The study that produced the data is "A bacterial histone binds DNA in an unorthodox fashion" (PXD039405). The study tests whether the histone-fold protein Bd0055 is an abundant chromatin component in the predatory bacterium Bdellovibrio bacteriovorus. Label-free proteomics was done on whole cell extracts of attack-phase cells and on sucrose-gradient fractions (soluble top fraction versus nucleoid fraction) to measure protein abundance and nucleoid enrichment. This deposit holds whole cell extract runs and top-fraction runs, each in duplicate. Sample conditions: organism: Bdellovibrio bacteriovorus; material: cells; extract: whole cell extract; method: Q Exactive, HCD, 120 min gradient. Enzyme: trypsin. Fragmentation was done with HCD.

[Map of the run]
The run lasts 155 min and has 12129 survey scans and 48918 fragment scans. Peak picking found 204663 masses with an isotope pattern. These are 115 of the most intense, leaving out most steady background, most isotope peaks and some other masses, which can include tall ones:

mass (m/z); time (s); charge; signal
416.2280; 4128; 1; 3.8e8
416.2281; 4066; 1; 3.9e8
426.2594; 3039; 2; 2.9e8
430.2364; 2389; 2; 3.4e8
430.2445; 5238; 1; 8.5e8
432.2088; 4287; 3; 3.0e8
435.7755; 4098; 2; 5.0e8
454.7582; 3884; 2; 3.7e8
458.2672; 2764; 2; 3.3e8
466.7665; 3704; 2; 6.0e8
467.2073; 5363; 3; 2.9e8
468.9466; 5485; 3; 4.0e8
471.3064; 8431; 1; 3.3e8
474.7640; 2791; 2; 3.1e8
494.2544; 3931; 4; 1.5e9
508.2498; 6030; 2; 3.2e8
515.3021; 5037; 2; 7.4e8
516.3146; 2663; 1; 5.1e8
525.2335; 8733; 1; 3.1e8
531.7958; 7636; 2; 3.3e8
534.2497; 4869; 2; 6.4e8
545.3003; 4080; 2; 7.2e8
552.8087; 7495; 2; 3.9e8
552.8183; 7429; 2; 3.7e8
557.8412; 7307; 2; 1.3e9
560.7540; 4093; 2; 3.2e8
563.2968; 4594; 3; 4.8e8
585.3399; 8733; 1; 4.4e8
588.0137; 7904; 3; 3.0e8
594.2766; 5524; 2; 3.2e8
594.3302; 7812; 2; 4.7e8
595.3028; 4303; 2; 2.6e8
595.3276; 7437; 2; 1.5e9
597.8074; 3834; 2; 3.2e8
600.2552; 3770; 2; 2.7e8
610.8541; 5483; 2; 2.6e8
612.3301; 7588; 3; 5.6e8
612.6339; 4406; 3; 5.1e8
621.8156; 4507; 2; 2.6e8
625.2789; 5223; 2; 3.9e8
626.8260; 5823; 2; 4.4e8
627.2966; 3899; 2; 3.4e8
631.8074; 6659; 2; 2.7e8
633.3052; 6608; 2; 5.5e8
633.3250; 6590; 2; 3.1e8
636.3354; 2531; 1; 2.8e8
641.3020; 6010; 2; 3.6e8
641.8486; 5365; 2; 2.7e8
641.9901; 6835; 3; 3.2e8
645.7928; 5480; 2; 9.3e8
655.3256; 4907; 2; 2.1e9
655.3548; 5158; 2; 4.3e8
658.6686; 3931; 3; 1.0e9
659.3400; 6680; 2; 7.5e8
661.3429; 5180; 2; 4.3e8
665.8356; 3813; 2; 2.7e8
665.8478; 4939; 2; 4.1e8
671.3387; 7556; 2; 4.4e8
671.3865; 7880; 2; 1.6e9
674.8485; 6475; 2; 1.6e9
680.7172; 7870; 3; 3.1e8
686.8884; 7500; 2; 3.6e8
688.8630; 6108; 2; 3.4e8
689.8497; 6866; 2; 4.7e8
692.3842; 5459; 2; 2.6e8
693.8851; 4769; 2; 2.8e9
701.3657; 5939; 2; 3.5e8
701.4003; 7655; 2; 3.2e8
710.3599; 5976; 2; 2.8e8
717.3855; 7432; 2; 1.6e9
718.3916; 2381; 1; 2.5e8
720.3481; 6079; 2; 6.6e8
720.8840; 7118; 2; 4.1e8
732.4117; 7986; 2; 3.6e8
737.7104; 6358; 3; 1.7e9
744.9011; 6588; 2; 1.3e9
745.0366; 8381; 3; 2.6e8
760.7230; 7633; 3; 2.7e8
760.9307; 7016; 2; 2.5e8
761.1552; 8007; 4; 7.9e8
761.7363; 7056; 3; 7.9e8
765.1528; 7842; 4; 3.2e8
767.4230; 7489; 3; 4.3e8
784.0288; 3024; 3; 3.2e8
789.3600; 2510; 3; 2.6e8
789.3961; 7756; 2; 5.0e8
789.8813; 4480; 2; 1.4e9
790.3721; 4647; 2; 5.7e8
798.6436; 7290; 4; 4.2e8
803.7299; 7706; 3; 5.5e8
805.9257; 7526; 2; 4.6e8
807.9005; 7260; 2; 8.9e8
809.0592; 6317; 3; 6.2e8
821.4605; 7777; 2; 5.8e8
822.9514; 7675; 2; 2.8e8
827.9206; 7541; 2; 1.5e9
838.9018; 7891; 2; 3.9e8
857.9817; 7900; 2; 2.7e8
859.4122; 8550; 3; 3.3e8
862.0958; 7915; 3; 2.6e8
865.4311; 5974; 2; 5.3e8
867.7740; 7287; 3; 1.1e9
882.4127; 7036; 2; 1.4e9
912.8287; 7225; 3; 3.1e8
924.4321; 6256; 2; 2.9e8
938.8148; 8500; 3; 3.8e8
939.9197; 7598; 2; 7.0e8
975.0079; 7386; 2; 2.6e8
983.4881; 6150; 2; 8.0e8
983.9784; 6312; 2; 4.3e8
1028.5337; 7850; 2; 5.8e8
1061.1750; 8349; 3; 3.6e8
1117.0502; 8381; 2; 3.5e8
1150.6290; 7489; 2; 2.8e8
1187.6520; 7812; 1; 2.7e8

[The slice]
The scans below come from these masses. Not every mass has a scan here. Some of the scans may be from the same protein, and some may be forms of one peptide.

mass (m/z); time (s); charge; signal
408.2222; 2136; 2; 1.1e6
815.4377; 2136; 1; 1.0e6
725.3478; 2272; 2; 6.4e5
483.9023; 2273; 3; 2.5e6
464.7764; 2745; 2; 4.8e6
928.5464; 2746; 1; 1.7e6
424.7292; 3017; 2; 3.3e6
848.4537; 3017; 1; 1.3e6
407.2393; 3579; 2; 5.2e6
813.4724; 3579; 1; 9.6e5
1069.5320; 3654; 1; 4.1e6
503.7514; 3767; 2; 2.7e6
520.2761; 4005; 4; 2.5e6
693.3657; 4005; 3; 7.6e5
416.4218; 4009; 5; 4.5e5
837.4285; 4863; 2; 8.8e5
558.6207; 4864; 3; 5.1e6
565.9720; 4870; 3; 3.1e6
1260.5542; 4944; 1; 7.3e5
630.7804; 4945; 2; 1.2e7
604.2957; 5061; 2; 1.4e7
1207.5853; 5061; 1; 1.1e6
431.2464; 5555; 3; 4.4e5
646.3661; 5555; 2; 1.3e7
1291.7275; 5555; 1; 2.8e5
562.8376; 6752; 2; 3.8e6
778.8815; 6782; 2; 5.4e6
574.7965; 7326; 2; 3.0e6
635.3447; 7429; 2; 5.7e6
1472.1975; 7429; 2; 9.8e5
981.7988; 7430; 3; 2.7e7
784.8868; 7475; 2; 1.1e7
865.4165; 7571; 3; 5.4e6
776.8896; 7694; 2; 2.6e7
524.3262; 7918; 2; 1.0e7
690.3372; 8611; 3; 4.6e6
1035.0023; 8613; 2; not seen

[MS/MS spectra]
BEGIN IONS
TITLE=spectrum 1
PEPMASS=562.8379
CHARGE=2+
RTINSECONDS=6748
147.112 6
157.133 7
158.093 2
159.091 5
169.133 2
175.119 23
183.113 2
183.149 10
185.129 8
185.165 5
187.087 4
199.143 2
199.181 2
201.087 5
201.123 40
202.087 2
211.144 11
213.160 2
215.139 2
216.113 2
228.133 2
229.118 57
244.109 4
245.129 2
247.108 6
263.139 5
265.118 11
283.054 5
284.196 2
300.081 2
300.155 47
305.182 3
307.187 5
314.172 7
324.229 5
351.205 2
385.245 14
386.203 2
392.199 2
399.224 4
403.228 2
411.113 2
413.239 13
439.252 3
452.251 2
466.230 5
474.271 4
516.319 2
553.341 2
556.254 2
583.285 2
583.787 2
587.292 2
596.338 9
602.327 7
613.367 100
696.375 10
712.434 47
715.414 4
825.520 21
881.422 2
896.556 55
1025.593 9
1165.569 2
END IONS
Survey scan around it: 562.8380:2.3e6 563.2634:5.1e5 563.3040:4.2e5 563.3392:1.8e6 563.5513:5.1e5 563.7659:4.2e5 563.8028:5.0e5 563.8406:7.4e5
Proposed sequence: VEAIVPILDR (firm)
Peak labels:
157.133  int AI-CO
158.093  y1-NH3
175.119  y1
183.149  int PI-CO
185.129  int AI
185.165  int IV-CO
201.087  int EA
201.123  a2
211.144  int PI
213.160  int IV
229.118  b2
284.196  int AIV
300.155  b3
307.187  y5²⁺
314.172  int EAI
324.229  int PIL
385.245  a4
386.203  y3-NH3
403.228  y3
413.239  b4
439.252  int PILD
516.319  y4
596.338  y5-NH3
613.367  y5
712.434  y6
825.520  y7
896.556  y8
1025.593  y9

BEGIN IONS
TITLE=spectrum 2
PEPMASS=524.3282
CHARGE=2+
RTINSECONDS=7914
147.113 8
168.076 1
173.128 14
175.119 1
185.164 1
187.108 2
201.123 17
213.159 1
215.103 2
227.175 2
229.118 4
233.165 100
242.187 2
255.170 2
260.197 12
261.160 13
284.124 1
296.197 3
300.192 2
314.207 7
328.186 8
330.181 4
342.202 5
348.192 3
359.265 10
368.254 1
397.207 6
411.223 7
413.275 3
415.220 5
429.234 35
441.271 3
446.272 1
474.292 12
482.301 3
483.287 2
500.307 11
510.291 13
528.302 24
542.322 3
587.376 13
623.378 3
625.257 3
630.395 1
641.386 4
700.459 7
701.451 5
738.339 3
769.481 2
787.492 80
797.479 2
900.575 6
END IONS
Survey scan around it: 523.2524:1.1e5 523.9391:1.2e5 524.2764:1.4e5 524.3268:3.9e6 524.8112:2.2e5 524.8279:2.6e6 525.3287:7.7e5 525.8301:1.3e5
Proposed sequence: FISLLDVIK (firm)
Peak labels:
147.113  y1
173.128  int IS-CO
185.164  int VI-CO
187.108  int DV-CO
201.123  int IS
213.159  int VI
215.103  int DV
227.175  int LL
229.118  int LD
233.165  a2
242.187  y2-H2O
260.197  y2
261.160  b2
296.197  int ISL-H2O
314.207  int ISL
328.186  int LDV
330.181  b3-H2O
342.202  int LLD
348.192  b3
359.265  y3
429.234  int SLLD
441.271  int LLDV
474.292  y4
587.376  y5
700.459  y6
769.481  y7-H2O
787.492  y7
900.575  y8

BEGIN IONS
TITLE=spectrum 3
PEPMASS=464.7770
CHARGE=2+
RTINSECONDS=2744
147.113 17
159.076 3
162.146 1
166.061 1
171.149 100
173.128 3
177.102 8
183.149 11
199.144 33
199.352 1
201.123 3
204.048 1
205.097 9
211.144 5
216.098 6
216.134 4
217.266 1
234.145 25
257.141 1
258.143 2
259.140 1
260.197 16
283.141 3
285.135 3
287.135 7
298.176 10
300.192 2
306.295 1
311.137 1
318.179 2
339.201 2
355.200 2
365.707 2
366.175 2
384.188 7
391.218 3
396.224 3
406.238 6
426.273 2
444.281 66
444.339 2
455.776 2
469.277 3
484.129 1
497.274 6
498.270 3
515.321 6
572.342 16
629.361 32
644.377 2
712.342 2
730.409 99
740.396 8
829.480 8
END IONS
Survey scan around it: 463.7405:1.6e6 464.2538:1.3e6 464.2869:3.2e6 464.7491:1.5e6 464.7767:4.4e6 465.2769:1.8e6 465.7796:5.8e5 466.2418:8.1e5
Proposed sequence: VVTGGAPISK (firm)
Peak labels:
147.113  y1
159.076  int TG
171.149  a2
173.128  int VT-CO
183.149  int PI-CO
199.144  b2
201.123  int VT
211.144  int PI
216.098  int TGG
216.134  y2-H2O
234.145  y2
258.143  int VTG
283.141  int GGAP
287.135  int TGGA
298.176  int PIS
300.192  b3
339.201  b4-H2O
365.707  y8²⁺
396.224  b5-H2O
406.238  y9-H2O²⁺
426.273  y4-H2O
444.281  y4
455.776  p-H2O²⁺
515.321  y5
572.342  y6
629.361  y7
730.409  y8
829.480  y9

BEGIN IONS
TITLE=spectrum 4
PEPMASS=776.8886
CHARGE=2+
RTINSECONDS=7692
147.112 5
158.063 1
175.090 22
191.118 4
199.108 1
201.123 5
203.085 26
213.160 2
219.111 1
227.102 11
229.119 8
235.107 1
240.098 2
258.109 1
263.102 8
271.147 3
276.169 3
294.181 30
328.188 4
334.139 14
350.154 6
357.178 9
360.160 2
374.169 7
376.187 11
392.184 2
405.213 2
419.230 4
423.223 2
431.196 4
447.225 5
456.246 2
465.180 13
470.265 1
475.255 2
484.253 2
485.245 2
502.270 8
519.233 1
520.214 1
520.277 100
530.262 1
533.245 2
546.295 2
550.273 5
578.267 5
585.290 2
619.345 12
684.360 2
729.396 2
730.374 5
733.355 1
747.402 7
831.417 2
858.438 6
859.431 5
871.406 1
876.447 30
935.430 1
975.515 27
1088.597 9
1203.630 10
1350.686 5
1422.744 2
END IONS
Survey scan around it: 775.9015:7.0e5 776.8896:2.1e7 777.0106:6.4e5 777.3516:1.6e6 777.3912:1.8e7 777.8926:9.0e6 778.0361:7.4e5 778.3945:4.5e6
Proposed sequence: MAFDLVEQVPEFK (firm)
Peak labels:
147.112  y1
175.090  a2
191.118  int AF-CO
199.108  int PE-CO
201.123  int DL-CO
203.085  b2
213.160  int LV
219.111  int AF
227.102  int PE
229.119  int DL
235.107  int FD-CO
240.098  int EQ-H2O
258.109  int EQ
263.102  int FD
276.169  y2-H2O
294.181  y2
328.188  int DLV
334.139  int AFD
350.154  b3
357.178  int VEQ
374.169  int PEF
376.187  int FDL
405.213  y3-H2O
423.223  y3
447.225  int AFDL
456.246  int VEQV
465.180  b4
475.255  int FDLV
502.270  y4-H2O
520.277  y4
578.267  b5
619.345  y5
729.396  y6-H2O
730.374  y6-NH3
747.402  y6
858.438  y7-H2O
876.447  y7
975.515  y8
1088.597  y9
1203.630  y10
1350.686  y11

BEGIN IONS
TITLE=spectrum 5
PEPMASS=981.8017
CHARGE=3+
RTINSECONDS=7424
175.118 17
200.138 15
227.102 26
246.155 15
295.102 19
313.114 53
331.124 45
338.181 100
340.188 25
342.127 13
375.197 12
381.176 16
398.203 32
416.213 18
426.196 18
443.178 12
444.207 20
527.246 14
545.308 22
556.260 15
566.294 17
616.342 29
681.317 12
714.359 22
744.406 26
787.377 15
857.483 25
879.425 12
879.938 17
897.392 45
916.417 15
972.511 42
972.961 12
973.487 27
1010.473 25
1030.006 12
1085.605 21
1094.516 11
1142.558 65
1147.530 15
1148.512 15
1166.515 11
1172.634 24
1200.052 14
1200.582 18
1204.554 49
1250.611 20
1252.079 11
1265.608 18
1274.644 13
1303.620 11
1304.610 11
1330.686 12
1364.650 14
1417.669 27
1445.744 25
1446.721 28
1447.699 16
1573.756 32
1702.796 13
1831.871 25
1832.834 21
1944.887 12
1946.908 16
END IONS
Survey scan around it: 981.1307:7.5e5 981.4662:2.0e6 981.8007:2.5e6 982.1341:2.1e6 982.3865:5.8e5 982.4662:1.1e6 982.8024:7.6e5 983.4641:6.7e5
Proposed sequence: ESNITDPEIIEEGVNVGHISEDIDYR (firm)
Peak labels:
175.118  y1
227.102  int PE
313.114  b3-H2O
331.124  b3
338.181  y2
340.188  int PEI
342.127  int DPE
416.213  a4
426.196  b4-H2O
443.178  int TDPE
444.207  b4
527.246  b5-H2O
566.294  y4
681.317  y5
787.377  y14²⁺
897.392  y7
916.417  y16²⁺
972.961  y17²⁺
1010.473  y8
1094.516  b10-H2O
1142.558  y20²⁺
1147.530  y9
1200.052  y21²⁺
1204.554  y10
1303.620  y11
1417.669  y12
1573.756  y14
1702.796  y15

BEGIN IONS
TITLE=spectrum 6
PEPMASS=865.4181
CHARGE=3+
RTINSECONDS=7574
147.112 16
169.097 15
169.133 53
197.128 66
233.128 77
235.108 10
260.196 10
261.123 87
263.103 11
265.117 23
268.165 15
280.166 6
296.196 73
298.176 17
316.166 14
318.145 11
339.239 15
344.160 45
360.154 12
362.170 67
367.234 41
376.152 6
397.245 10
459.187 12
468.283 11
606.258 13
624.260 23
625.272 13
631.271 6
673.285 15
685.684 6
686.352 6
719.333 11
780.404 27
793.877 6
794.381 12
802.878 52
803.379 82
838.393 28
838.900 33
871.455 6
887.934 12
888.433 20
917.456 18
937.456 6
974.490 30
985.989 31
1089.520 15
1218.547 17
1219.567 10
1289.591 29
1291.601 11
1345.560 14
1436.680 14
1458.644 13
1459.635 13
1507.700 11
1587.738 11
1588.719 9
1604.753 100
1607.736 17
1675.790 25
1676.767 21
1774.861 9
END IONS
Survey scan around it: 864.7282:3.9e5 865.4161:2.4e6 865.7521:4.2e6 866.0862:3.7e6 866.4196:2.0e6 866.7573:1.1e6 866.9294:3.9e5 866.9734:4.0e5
Proposed sequence: FDPYTPVVAPAFAEDGHGMFNAIK (firm)
Peak labels:
147.112  y1
235.108  a2
260.196  y2
263.103  b2
268.165  int VAP
280.166  int TPV-H2O
296.196  int PVV
298.176  int TPV
316.166  int PAF
344.160  int PYT-H2O
360.154  b3
362.170  int PYT
367.234  int PVVA
376.152  int DPY
397.245  int TPVV
606.258  b5-H2O
624.260  b5
631.271  int PAFAED
780.404  y7
793.877  y15-H2O²⁺
802.878  y15²⁺
803.379  y15²⁺ M+1
838.393  y16²⁺
838.900  y16²⁺ M+1
887.934  y17²⁺
888.433  y17²⁺ M+1
917.456  y8
937.456  y18²⁺
974.490  y9
985.989  y19²⁺
1089.520  y10
1218.547  y11
1289.591  y12
1436.680  y13
1507.700  y14
1587.738  y15-NH3
1604.753  y15
1675.790  y16
1774.861  y17

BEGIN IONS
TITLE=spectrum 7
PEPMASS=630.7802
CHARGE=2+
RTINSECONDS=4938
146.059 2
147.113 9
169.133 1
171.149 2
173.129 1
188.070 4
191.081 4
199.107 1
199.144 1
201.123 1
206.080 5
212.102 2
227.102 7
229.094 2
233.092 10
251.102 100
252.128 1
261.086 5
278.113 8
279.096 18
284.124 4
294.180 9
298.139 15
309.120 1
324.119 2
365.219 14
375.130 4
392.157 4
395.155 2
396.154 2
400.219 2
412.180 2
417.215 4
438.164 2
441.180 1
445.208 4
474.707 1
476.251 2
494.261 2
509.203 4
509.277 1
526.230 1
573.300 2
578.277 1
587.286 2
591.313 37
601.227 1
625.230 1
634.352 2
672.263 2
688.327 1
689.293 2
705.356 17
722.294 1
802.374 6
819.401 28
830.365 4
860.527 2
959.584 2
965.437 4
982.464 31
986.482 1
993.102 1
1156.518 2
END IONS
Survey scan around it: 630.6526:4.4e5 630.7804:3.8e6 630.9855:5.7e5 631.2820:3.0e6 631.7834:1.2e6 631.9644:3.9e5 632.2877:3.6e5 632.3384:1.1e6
Proposed sequence: DYYNNPEAFK (firm)
Peak labels:
147.113  y1
199.107  int PE-CO
212.102  int NP
227.102  int PE
229.094  int NN
251.102  a2
261.086  b2-H2O
278.113  int YN
279.096  b2
294.180  y2
298.139  int PEA
365.219  y3
392.157  int YNN
412.180  int NPEA
441.180  int YYN
445.208  int PEAF
476.251  y4-H2O
494.261  y4
573.300  y5-H2O
591.313  y5
688.327  y6-NH3
705.356  y6
802.374  y7-NH3
819.401  y7
965.437  y8-NH3
982.464  y8

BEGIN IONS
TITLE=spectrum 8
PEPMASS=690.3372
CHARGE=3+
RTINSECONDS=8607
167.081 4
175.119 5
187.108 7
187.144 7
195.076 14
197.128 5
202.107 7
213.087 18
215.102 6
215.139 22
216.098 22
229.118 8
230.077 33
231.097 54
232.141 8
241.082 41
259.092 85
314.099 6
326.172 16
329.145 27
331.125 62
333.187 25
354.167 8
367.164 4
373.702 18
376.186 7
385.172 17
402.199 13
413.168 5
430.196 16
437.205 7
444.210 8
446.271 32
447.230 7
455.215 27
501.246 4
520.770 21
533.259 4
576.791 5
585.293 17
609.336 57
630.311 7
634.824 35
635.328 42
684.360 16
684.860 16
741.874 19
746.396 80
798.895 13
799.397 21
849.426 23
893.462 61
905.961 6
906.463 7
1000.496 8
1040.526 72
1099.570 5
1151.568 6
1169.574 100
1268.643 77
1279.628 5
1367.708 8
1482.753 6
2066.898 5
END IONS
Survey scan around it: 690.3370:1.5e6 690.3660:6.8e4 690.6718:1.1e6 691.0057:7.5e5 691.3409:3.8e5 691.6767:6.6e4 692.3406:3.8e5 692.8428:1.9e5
Proposed sequence: EEITNDVVEFFHYLTGR (firm)
Peak labels:
175.119  y1
187.108  int DV-CO
187.144  int IT-CO
197.128  int IT-H2O
215.102  int DV
215.139  int IT
216.098  int TN
229.118  int VE
230.077  int ND
231.097  a2
232.141  y2
241.082  b2-H2O
259.092  b2
329.145  int NDV
331.125  int TND
333.187  y3
354.167  b3-H2O
373.702  y6²⁺
376.186  int VEF
430.196  int TNDV
444.210  int ITND
446.271  y4
455.215  b4-H2O
520.770  y8²⁺
585.293  y9²⁺
609.336  y5
634.824  y10²⁺
635.328  y10²⁺ M+1
684.360  y11²⁺
684.860  y11²⁺ M+1
741.874  y12²⁺
746.396  y6
798.895  y13²⁺
799.397  y13²⁺ M+1
849.426  y14²⁺
893.462  y7
905.961  y15²⁺
906.463  y15²⁺ M+1
1040.526  y8
1151.568  y9-H2O
1169.574  y9
1268.643  y10
1367.708  y11

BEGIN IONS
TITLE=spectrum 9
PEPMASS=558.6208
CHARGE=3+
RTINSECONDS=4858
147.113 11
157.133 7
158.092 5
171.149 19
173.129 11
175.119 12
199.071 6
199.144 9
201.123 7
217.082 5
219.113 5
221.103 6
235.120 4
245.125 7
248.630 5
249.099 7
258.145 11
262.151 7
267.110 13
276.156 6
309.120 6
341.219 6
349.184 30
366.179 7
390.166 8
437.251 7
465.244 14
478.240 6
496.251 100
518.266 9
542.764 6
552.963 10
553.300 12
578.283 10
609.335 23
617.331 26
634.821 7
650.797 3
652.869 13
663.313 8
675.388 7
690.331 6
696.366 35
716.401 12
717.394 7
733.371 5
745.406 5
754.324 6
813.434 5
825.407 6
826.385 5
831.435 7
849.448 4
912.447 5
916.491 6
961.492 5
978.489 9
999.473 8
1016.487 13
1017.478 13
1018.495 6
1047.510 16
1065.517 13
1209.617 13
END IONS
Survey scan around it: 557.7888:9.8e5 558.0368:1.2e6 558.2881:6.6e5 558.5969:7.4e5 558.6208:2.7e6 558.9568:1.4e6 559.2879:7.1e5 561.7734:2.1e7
Proposed sequence: VVEHPLSSESLFSSR (firm)
Peak labels:
158.092  y1-NH3
171.149  a2
173.129  int LS-CO
175.119  y1
199.071  int SE-H2O
199.144  b2
201.123  int LS
217.082  int SE
235.120  int HP
245.125  y2-NH3
248.630  y4²⁺
249.099  int EH-H2O
262.151  y2
267.110  int EH
349.184  y3
366.179  int VEH
437.251  a4
465.244  b4
478.240  y4-H2O
496.251  y4
609.335  y5
675.388  b6
696.366  y6
825.407  y7
831.435  b8-H2O
849.448  b8
912.447  y8
978.489  b9
999.473  y9
1047.510  b10-H2O
1065.517  b10
1209.617  y11
Likely also present: KPYEVVVLM(+15.99)HPDASLEEQK/4 at m/z 557.79, with y1 147.113, b5 617.331, b6 716.401, y6 733.371, y9 1016.487

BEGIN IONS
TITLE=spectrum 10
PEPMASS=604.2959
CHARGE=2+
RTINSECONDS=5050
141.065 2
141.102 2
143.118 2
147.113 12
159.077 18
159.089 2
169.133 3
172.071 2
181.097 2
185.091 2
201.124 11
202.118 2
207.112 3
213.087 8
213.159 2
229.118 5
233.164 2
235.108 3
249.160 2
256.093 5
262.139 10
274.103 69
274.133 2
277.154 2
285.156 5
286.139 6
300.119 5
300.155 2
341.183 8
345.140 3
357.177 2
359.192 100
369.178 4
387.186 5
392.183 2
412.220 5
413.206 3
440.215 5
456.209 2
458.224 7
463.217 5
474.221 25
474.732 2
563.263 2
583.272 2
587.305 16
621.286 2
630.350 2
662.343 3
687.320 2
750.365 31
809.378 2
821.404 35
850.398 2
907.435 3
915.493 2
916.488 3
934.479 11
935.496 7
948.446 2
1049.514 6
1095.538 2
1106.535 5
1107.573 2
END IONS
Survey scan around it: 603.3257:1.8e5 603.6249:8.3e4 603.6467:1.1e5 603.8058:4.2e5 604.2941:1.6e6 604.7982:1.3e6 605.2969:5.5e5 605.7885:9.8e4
Proposed sequence: TGDLAYIDPDK (firm)
Peak labels:
141.065  b2-H2O
147.113  y1
159.077  b2
185.091  int DP-CO
201.124  int DL-CO
207.112  int AY-CO
213.087  int DP
229.118  int DL
235.108  int AY
249.160  int YI-CO
256.093  b3-H2O
262.139  y2
274.103  b3
277.154  int YI
286.139  int GDL
300.155  int DLA
341.183  y3-H2O
357.177  int GDLA
359.192  y3
369.178  b4-H2O
387.186  b4
392.183  int YID
440.215  b5-H2O
456.209  y4-H2O
458.224  b5
463.217  int DLAY
474.221  y4
587.305  y5
621.286  b6
750.365  y6
821.404  y7
934.479  y8
1049.514  y9
1106.535  y10

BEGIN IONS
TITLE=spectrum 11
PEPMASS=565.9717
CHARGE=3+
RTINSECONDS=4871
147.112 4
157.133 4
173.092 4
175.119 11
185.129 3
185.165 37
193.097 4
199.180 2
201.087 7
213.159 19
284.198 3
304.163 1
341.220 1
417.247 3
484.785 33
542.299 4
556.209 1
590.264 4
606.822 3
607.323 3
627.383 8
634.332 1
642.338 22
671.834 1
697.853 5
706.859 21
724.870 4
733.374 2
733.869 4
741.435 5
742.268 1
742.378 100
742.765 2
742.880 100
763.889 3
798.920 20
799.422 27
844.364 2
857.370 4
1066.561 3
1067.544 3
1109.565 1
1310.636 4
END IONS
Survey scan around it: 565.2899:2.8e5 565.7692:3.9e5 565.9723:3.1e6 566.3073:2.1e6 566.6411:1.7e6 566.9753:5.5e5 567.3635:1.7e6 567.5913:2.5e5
Proposed sequence: VLAEAEDARNPLLER (firm)
Peak labels:
157.133  int LA-CO
173.092  int AE-CO
175.119  y1
185.129  int LA
185.165  a2
201.087  int AE
213.159  b2
284.198  b3
304.163  y2
417.247  y3
484.785  y8²⁺
542.299  y9²⁺
606.822  y10²⁺
607.323  y10²⁺ M+1
627.383  y5
642.338  y11²⁺
697.853  y12-H2O²⁺
706.859  y12²⁺
733.374  y13-H2O²⁺
733.869  y13-NH3²⁺
741.435  y6
742.378  y13²⁺
742.880  y13²⁺ M+1
798.920  y14²⁺
799.422  y14²⁺ M+1
1066.561  y9-NH3

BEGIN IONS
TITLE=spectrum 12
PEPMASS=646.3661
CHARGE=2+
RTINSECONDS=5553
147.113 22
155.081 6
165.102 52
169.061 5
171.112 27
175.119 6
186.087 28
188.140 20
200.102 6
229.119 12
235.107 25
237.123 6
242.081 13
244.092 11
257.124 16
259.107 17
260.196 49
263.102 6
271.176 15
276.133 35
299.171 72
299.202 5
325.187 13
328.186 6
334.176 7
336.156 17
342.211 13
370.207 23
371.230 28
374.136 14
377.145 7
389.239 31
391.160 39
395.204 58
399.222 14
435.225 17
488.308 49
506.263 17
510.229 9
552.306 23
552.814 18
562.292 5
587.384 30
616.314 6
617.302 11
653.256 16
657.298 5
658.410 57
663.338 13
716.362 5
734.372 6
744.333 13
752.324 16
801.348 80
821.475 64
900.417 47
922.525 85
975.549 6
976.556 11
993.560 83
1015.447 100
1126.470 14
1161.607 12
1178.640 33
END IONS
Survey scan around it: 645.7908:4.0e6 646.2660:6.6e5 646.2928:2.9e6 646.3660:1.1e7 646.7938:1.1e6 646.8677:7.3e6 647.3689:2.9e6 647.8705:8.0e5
Proposed sequence: LGQATYAVVELK (firm)
Peak labels:
147.113  y1
171.112  b2
186.087  int GQ
200.102  int QA
229.119  int VE
235.107  int YA
257.124  int GQA
260.196  y2
271.176  a3
299.171  b3
328.186  int VVE
334.176  int YAV
336.156  int ATY
342.211  a4
370.207  b4
371.230  y3-H2O
389.239  y3
399.222  int AVVE
435.225  int TYAV
488.308  y4
552.306  y10-H2O²⁺
616.314  b6-H2O
658.410  y6
821.475  y7
922.525  y8
975.549  y9-H2O
993.560  y9
1161.607  y11-NH3
1178.640  y11
Likely also present: FQDVGSFDYGR/2 at m/z 645.79, with y1 175.119, b2 276.133, b3 391.160, y3 395.204, y4 510.229, y5 657.298, y6 744.333, y7 801.348, y8 900.417, y9 1015.447

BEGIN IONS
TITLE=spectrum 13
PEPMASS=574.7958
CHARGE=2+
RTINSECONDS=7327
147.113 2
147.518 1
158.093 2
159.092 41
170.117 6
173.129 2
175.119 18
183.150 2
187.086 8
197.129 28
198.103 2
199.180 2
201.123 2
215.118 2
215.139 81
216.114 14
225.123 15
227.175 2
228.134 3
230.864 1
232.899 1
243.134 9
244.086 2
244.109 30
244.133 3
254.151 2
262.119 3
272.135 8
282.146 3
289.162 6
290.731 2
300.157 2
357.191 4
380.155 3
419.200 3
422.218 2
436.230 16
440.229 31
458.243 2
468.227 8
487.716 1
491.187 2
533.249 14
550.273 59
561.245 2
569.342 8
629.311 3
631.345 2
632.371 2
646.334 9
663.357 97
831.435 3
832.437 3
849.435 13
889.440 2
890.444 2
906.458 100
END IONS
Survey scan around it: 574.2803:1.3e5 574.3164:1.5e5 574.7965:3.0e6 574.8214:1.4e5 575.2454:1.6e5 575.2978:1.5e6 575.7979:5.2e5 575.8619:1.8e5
Proposed sequence: EIGWLNFNR (firm)
Peak labels:
158.093  y1-NH3
159.092  imm W
175.119  y1
215.139  a2
216.114  int GW-CO
225.123  b2-H2O
228.134  int LN
243.134  b2
244.109  int GW
262.119  int NF
272.135  y2-NH3
282.146  b3-H2O
289.162  y2
300.157  b3
357.191  int IGW
419.200  y3-NH3
436.230  y3
468.227  b4-H2O
533.249  y4-NH3
550.273  y4
646.334  y5-NH3
663.357  y5
849.435  y6
889.440  y7-NH3
890.444  y7-NH3 M+1
906.458  y7

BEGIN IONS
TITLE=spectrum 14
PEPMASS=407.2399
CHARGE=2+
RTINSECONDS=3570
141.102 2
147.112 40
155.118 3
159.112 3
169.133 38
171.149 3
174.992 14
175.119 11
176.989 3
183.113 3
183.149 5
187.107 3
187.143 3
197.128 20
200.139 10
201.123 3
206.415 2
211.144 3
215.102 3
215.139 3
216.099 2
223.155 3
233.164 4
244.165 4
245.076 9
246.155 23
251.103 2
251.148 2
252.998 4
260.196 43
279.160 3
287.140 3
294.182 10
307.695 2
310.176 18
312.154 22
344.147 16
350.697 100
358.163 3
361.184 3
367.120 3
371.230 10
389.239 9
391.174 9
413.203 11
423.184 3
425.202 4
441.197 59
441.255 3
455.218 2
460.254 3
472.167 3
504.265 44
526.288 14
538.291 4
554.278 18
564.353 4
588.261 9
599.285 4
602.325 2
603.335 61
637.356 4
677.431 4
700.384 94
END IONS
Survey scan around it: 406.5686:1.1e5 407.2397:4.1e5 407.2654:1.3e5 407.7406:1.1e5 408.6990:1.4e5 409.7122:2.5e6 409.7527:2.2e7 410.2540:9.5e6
Proposed sequence: IPVDEIK (firm)
Peak labels:
147.112  y1
169.133  int PV-CO
183.149  a2
187.107  int VD-CO
197.128  int PV
211.144  b2
215.102  int VD
245.076  int DE
260.196  y2
312.154  int PVD
344.147  int VDE
350.697  y6²⁺
358.163  int DEI
371.230  y3-H2O
389.239  y3
441.197  int PVDE
504.265  y4
526.288  a5
554.278  b5
603.335  y5
700.384  y6

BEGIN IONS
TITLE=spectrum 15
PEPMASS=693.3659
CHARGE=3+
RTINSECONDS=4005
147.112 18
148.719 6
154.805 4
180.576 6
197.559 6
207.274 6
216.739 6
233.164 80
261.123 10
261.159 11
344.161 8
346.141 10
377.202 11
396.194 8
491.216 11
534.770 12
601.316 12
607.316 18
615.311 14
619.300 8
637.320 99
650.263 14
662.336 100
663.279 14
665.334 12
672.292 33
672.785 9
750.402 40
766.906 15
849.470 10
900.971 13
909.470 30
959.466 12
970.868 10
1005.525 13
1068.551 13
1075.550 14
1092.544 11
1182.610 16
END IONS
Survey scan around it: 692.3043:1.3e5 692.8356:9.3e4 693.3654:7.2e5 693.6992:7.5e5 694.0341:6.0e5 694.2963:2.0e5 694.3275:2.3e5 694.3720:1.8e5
Proposed sequence: FLSAQHHALSHVIPYTEK (good)
Peak labels:
147.112  y1
233.164  a2
261.123  int PY
261.159  b2
377.202  y3
491.216  int PYTE
615.311  b11²⁺
637.320  y5
750.402  y6
849.470  y7
909.470  y16²⁺
1005.525  b9

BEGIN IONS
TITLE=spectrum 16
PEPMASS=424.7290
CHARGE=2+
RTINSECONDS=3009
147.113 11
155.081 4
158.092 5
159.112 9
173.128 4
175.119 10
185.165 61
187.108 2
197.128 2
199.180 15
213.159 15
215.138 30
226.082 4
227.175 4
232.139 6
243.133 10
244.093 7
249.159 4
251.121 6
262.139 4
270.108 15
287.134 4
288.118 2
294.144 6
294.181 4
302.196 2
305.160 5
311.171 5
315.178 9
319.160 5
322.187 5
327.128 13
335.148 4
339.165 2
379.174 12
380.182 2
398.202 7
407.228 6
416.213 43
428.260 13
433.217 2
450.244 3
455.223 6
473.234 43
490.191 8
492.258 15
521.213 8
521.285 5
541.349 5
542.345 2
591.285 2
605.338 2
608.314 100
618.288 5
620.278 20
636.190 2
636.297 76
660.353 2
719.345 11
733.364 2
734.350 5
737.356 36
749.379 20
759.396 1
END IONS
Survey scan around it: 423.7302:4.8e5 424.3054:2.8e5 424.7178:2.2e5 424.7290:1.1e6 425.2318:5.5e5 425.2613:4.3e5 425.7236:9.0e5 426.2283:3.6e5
Proposed sequence: VLYGPGDK (firm)
Peak labels:
147.113  y1
185.165  a2
213.159  b2
262.139  y2
270.108  int PGD
319.160  y3
327.128  int GPGD
398.202  y4-H2O
416.213  y4
455.223  y5-H2O
473.234  y5
618.288  y6-H2O
636.297  y6
749.379  y7

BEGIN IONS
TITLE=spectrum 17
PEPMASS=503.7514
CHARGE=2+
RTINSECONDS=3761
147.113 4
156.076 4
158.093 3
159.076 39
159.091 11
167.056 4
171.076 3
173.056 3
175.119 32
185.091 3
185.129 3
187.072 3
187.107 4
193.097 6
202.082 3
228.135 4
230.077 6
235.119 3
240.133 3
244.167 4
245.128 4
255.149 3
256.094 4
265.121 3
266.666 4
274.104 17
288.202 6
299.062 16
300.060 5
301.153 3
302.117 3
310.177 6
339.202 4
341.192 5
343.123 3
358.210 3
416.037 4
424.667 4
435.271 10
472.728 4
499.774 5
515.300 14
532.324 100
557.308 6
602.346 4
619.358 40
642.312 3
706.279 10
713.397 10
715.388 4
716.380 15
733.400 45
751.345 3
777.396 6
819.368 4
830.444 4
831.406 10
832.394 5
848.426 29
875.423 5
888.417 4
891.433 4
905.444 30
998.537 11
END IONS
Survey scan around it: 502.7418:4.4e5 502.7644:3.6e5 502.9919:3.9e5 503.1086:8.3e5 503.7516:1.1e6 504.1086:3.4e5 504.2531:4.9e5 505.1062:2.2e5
Proposed sequence: TGDNSPFIR (firm)
Peak labels:
158.093  y1-NH3
159.076  b2
173.056  int GD
175.119  y1
185.091  int SP
202.082  int NS
230.077  int DN
245.128  int PF
256.094  b3-H2O
266.666  y4²⁺
274.104  b3
288.202  y2
358.210  int PFI
435.271  y3
515.300  y4-NH3
532.324  y4
619.358  y5
715.388  y6-H2O
716.380  y6-NH3
733.400  y6
831.406  y7-NH3
848.426  y7
888.417  y8-NH3
905.444  y8

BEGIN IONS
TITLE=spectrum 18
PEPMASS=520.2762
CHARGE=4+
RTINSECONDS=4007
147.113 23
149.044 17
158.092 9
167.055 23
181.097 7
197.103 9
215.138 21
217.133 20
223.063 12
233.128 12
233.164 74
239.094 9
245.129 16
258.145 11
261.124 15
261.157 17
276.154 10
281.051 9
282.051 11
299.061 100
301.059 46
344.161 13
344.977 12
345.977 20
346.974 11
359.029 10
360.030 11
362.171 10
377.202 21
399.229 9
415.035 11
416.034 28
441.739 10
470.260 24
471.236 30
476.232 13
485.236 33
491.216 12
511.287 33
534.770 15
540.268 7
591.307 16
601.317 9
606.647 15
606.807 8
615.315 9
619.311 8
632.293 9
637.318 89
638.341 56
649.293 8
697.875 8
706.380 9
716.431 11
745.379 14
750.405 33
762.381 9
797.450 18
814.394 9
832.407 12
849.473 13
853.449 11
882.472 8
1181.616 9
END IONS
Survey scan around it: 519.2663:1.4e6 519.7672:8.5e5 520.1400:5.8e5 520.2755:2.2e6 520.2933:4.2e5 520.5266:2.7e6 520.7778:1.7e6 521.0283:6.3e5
The same neutral mass as scan 15, at another charge and at about the same time. Shared peaks include scan 15's b2, b11²⁺, y1, y3, y5, y6 and y7.
Proposed sequence: FLSAQHHALSHVIPYTEK (firm)
Peak labels:
147.113  y1
233.164  a2
258.145  y2-H2O
261.157  b2
276.154  y2
344.161  int PYT-H2O
362.171  int PYT
377.202  y3
491.216  int PYTE
540.268  y4
606.647  y16³⁺
606.807  b11-NH3²⁺
615.315  b11²⁺
619.311  y5-H2O
637.318  y5
697.875  y12²⁺
750.405  y6
849.473  y7

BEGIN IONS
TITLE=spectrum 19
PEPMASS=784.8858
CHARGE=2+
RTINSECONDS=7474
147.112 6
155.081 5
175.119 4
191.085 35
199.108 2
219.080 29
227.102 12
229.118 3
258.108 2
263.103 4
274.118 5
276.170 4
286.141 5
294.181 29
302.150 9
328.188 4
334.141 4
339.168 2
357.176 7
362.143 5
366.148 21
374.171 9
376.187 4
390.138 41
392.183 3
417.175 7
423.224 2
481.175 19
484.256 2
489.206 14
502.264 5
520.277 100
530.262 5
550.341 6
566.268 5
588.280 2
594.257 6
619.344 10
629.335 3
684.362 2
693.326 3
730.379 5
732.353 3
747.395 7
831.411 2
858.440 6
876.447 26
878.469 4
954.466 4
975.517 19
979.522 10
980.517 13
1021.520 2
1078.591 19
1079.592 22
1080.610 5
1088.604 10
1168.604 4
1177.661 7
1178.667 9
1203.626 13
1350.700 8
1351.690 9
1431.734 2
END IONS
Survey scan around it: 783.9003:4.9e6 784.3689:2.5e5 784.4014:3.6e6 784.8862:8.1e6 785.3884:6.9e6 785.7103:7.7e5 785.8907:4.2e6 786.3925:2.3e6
Against scan 4, this peptide measures about 15.99 Da heavier. Recurring here: scan 4's y4, y5, y6, y7, y8, y9, y10 and y11. Moved by the same mass: scan 4's b2 to 219.080, b3 to 366.148, b4 to 481.175, b5 to 594.257.
Proposed sequence: M(+15.99)AFDLVEQVPEFK (firm)
Peak labels:
147.112  y1
155.081  b2-CH4SO
191.085  a2
199.108  int PE-CO
219.080  b2
227.102  int PE
229.118  int DL
258.108  int EQ
263.103  int FD
276.170  y2-H2O
294.181  y2
302.150  b3-CH4SO
328.188  int DLV
334.141  int AFD
339.168  int VEQ-H2O
357.176  int VEQ
366.148  b3
374.171  int PEF
376.187  int FDL
417.175  b4-CH4SO
423.224  y3
481.175  b4
502.264  y4-H2O
520.277  y4
530.262  b5-CH4SO
566.268  a5
594.257  b5
619.344  y5
693.326  b6
730.379  y6-NH3
747.395  y6
858.440  y7-H2O
876.447  y7
975.517  y8
1088.604  y9
1203.626  y10
1350.700  y11

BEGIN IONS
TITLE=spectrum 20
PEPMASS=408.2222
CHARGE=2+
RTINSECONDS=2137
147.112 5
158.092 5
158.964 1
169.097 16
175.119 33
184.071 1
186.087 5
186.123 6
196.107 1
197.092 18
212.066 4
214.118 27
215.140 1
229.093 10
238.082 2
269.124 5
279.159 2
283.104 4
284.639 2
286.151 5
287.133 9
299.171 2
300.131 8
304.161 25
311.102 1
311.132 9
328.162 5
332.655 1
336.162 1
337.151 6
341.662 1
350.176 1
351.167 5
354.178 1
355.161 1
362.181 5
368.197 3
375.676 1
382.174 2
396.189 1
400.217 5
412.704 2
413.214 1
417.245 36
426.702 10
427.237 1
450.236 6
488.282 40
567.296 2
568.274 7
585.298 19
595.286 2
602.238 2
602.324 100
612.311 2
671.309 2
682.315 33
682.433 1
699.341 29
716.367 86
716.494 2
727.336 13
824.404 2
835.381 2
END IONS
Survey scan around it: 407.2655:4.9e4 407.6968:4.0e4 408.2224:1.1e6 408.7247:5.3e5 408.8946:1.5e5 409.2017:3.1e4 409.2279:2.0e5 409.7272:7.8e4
Proposed sequence: VNNAIER (firm)
Peak labels:
158.092  y1-NH3
175.119  y1
186.087  int NA
186.123  a2
196.107  b2-H2O
197.092  b2-NH3
214.118  b2
229.093  int NN
286.151  y2-H2O
287.133  y2-NH3
299.171  int NAI
300.131  int NNA
304.161  y2
311.132  b3-NH3
328.162  b3
350.176  y6-NH3²⁺
382.174  b4-NH3
400.217  y3-NH3
413.214  int NNAI
417.245  y3
488.282  y4
585.298  y5-NH3
602.324  y5
699.341  y6-NH3
716.367  y6

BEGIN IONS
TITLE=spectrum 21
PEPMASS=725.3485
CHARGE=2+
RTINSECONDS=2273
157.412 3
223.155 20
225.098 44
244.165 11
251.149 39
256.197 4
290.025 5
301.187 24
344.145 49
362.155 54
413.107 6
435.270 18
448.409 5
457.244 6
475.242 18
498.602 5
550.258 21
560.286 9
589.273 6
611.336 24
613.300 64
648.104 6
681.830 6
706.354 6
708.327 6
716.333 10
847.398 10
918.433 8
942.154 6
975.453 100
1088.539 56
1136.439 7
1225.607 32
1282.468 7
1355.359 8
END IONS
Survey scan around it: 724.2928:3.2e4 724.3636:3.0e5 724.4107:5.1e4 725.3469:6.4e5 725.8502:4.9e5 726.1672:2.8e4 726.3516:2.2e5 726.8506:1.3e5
Proposed sequence: SHHLGASAEC(+57.02)VGPK (firm)
Peak labels:
223.155  int HL-CO
225.098  b2
244.165  y2
251.149  int HL
301.187  y3
344.145  b3-H2O
362.155  b3
475.242  b4
560.286  y5
613.300  y12²⁺
681.830  y13²⁺
847.398  y8
918.433  y9
975.453  y10
1088.539  y11
1225.607  y12

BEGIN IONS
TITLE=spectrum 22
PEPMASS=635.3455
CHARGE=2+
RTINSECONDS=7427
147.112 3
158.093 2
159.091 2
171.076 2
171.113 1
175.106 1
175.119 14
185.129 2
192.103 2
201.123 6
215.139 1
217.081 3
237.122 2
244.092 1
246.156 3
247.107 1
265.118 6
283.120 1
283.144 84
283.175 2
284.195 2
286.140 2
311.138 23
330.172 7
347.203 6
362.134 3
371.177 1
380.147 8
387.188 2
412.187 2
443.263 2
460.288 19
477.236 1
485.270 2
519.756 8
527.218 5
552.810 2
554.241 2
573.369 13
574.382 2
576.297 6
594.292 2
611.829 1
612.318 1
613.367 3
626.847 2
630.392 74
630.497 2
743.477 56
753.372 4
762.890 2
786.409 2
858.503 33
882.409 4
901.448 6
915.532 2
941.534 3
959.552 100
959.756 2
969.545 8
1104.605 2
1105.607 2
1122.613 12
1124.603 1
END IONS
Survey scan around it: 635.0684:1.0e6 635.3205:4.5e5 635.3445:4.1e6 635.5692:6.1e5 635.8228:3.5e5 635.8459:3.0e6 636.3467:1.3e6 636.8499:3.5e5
Proposed sequence: FYTDLGLLTAR (firm)
Peak labels:
158.093  y1-NH3
171.113  int LG
175.119  y1
215.139  int LT
217.081  int TD
237.122  int YT-CO
246.156  y2
247.107  int YT-H2O
265.118  int YT
283.144  a2
284.195  int LGL
286.140  int DLG
311.138  b2
347.203  y3
362.134  int YTD-H2O
380.147  int YTD
387.188  int TDLG
412.187  b3
443.263  y4-NH3
460.288  y4
527.218  b4
552.810  y10-H2O²⁺
573.369  y5
613.367  y6-NH3
630.392  y6
743.477  y7
858.503  y8
941.534  y9-H2O
959.552  y9
1104.605  y10-H2O
1105.607  y10-H2O M+1
1122.613  y10

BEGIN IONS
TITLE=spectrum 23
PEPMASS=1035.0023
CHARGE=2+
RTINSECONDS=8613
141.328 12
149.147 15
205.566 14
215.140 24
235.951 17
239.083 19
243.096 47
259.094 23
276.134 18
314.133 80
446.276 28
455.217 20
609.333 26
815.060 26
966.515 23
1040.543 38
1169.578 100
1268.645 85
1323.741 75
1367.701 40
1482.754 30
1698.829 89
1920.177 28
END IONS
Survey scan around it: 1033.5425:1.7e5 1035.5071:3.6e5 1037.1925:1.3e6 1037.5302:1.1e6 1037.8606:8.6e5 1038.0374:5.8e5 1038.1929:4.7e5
Same neutral mass as scan 8, at another charge and at about the same time. Recurring here: scan 8's b2, y4, y5, y8, y9, y10 and y11.
Proposed sequence: EEITNDVVEFFHYLTGR (firm)
Peak labels:
215.140  int IT
259.094  b2
446.276  y4
455.217  b4-H2O
609.333  y5
1040.543  y8
1169.578  y9
1268.645  y10
1367.701  y11
1482.754  y12

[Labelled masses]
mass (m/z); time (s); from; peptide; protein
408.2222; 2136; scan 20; VNNAIER; AMP-ligase (Q6MIK4)
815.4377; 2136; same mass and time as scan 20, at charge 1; VNNAIER; AMP-ligase (Q6MIK4)
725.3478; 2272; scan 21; SHHLGASAEC(+57.02)VGPK; AMP-ligase (Q6MIK4)
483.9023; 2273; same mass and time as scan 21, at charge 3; SHHLGASAEC(+57.02)VGPK; AMP-ligase (Q6MIK4)
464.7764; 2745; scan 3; VVTGGAPISK; AMP-ligase (Q6MIK4)
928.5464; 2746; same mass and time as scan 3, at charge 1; VVTGGAPISK; AMP-ligase (Q6MIK4)
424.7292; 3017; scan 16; VLYGPGDK; AMP-ligase (Q6MIK4)
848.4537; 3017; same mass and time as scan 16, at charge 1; VLYGPGDK; AMP-ligase (Q6MIK4)
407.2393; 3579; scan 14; IPVDEIK; AMP-ligase (Q6MIK4)
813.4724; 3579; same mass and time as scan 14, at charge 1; IPVDEIK; AMP-ligase (Q6MIK4)
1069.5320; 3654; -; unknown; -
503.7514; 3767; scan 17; TGDNSPFIR; ppk
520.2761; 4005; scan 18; FLSAQHHALSHVIPYTEK; AMP-ligase (Q6MIK4)
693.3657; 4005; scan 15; FLSAQHHALSHVIPYTEK; AMP-ligase (Q6MIK4)
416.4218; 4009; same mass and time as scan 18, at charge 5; FLSAQHHALSHVIPYTEK; AMP-ligase (Q6MIK4)
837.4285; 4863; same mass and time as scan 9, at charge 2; VVEHPLSSESLFSSR; ppk
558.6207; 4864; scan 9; VVEHPLSSESLFSSR; ppk
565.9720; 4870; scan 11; VLAEAEDARNPLLER; ppk
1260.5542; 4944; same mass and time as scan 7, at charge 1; DYYNNPEAFK; AMP-ligase (Q6MIK4)
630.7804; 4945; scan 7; DYYNNPEAFK; AMP-ligase (Q6MIK4)
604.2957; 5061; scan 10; TGDLAYIDPDK; AMP-ligase (Q6MIK4)
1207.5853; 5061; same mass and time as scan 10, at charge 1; TGDLAYIDPDK; AMP-ligase (Q6MIK4)
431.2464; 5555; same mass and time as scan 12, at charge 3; LGQATYAVVELK; AMP-ligase (Q6MIK4)
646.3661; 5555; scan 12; LGQATYAVVELK; AMP-ligase (Q6MIK4)
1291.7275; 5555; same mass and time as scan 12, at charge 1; LGQATYAVVELK; AMP-ligase (Q6MIK4)
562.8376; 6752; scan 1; VEAIVPILDR; ppk
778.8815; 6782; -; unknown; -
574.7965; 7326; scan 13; EIGWLNFNR; ppk
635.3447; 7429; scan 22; FYTDLGLLTAR; ppk
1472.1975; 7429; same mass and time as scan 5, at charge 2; ESNITDPEIIEEGVNVGHISEDIDYR; AMP-ligase (Q6MIK4)
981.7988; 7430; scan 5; ESNITDPEIIEEGVNVGHISEDIDYR; AMP-ligase (Q6MIK4)
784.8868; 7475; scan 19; M(+15.99)AFDLVEQVPEFK; AMP-ligase (Q6MIK4)
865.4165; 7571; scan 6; FDPYTPVVAPAFAEDGHGMFNAIK; ppk
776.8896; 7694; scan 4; MAFDLVEQVPEFK; AMP-ligase (Q6MIK4)
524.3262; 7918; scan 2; FISLLDVIK; ppk
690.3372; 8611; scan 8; EEITNDVVEFFHYLTGR; ppk
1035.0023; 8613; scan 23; EEITNDVVEFFHYLTGR; ppk

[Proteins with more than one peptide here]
- Scans 1, 2, 6, 8, 9, 11, 13, 17, 22 and 23: 9 peptides of Polyphosphate kinase (ppk, Q6MP55). These scans cover residues 23-46, 48-62, 224-232, 337-360, 400-408, 491-518 and 650-659 of its 726 residues.
- Scans 3, 4, 5, 7, 10, 12, 14, 15, 16, 18, 19, 20 and 21: 11 peptides of AMP-ligase (Bd3151, Q6MIK4). These scans cover residues 352-365, 372-384, 390-397, 443-460, 538-547, 585-610, 649-658, 673-683, 691-697, 730-741 and 767-773 of its 805 residues.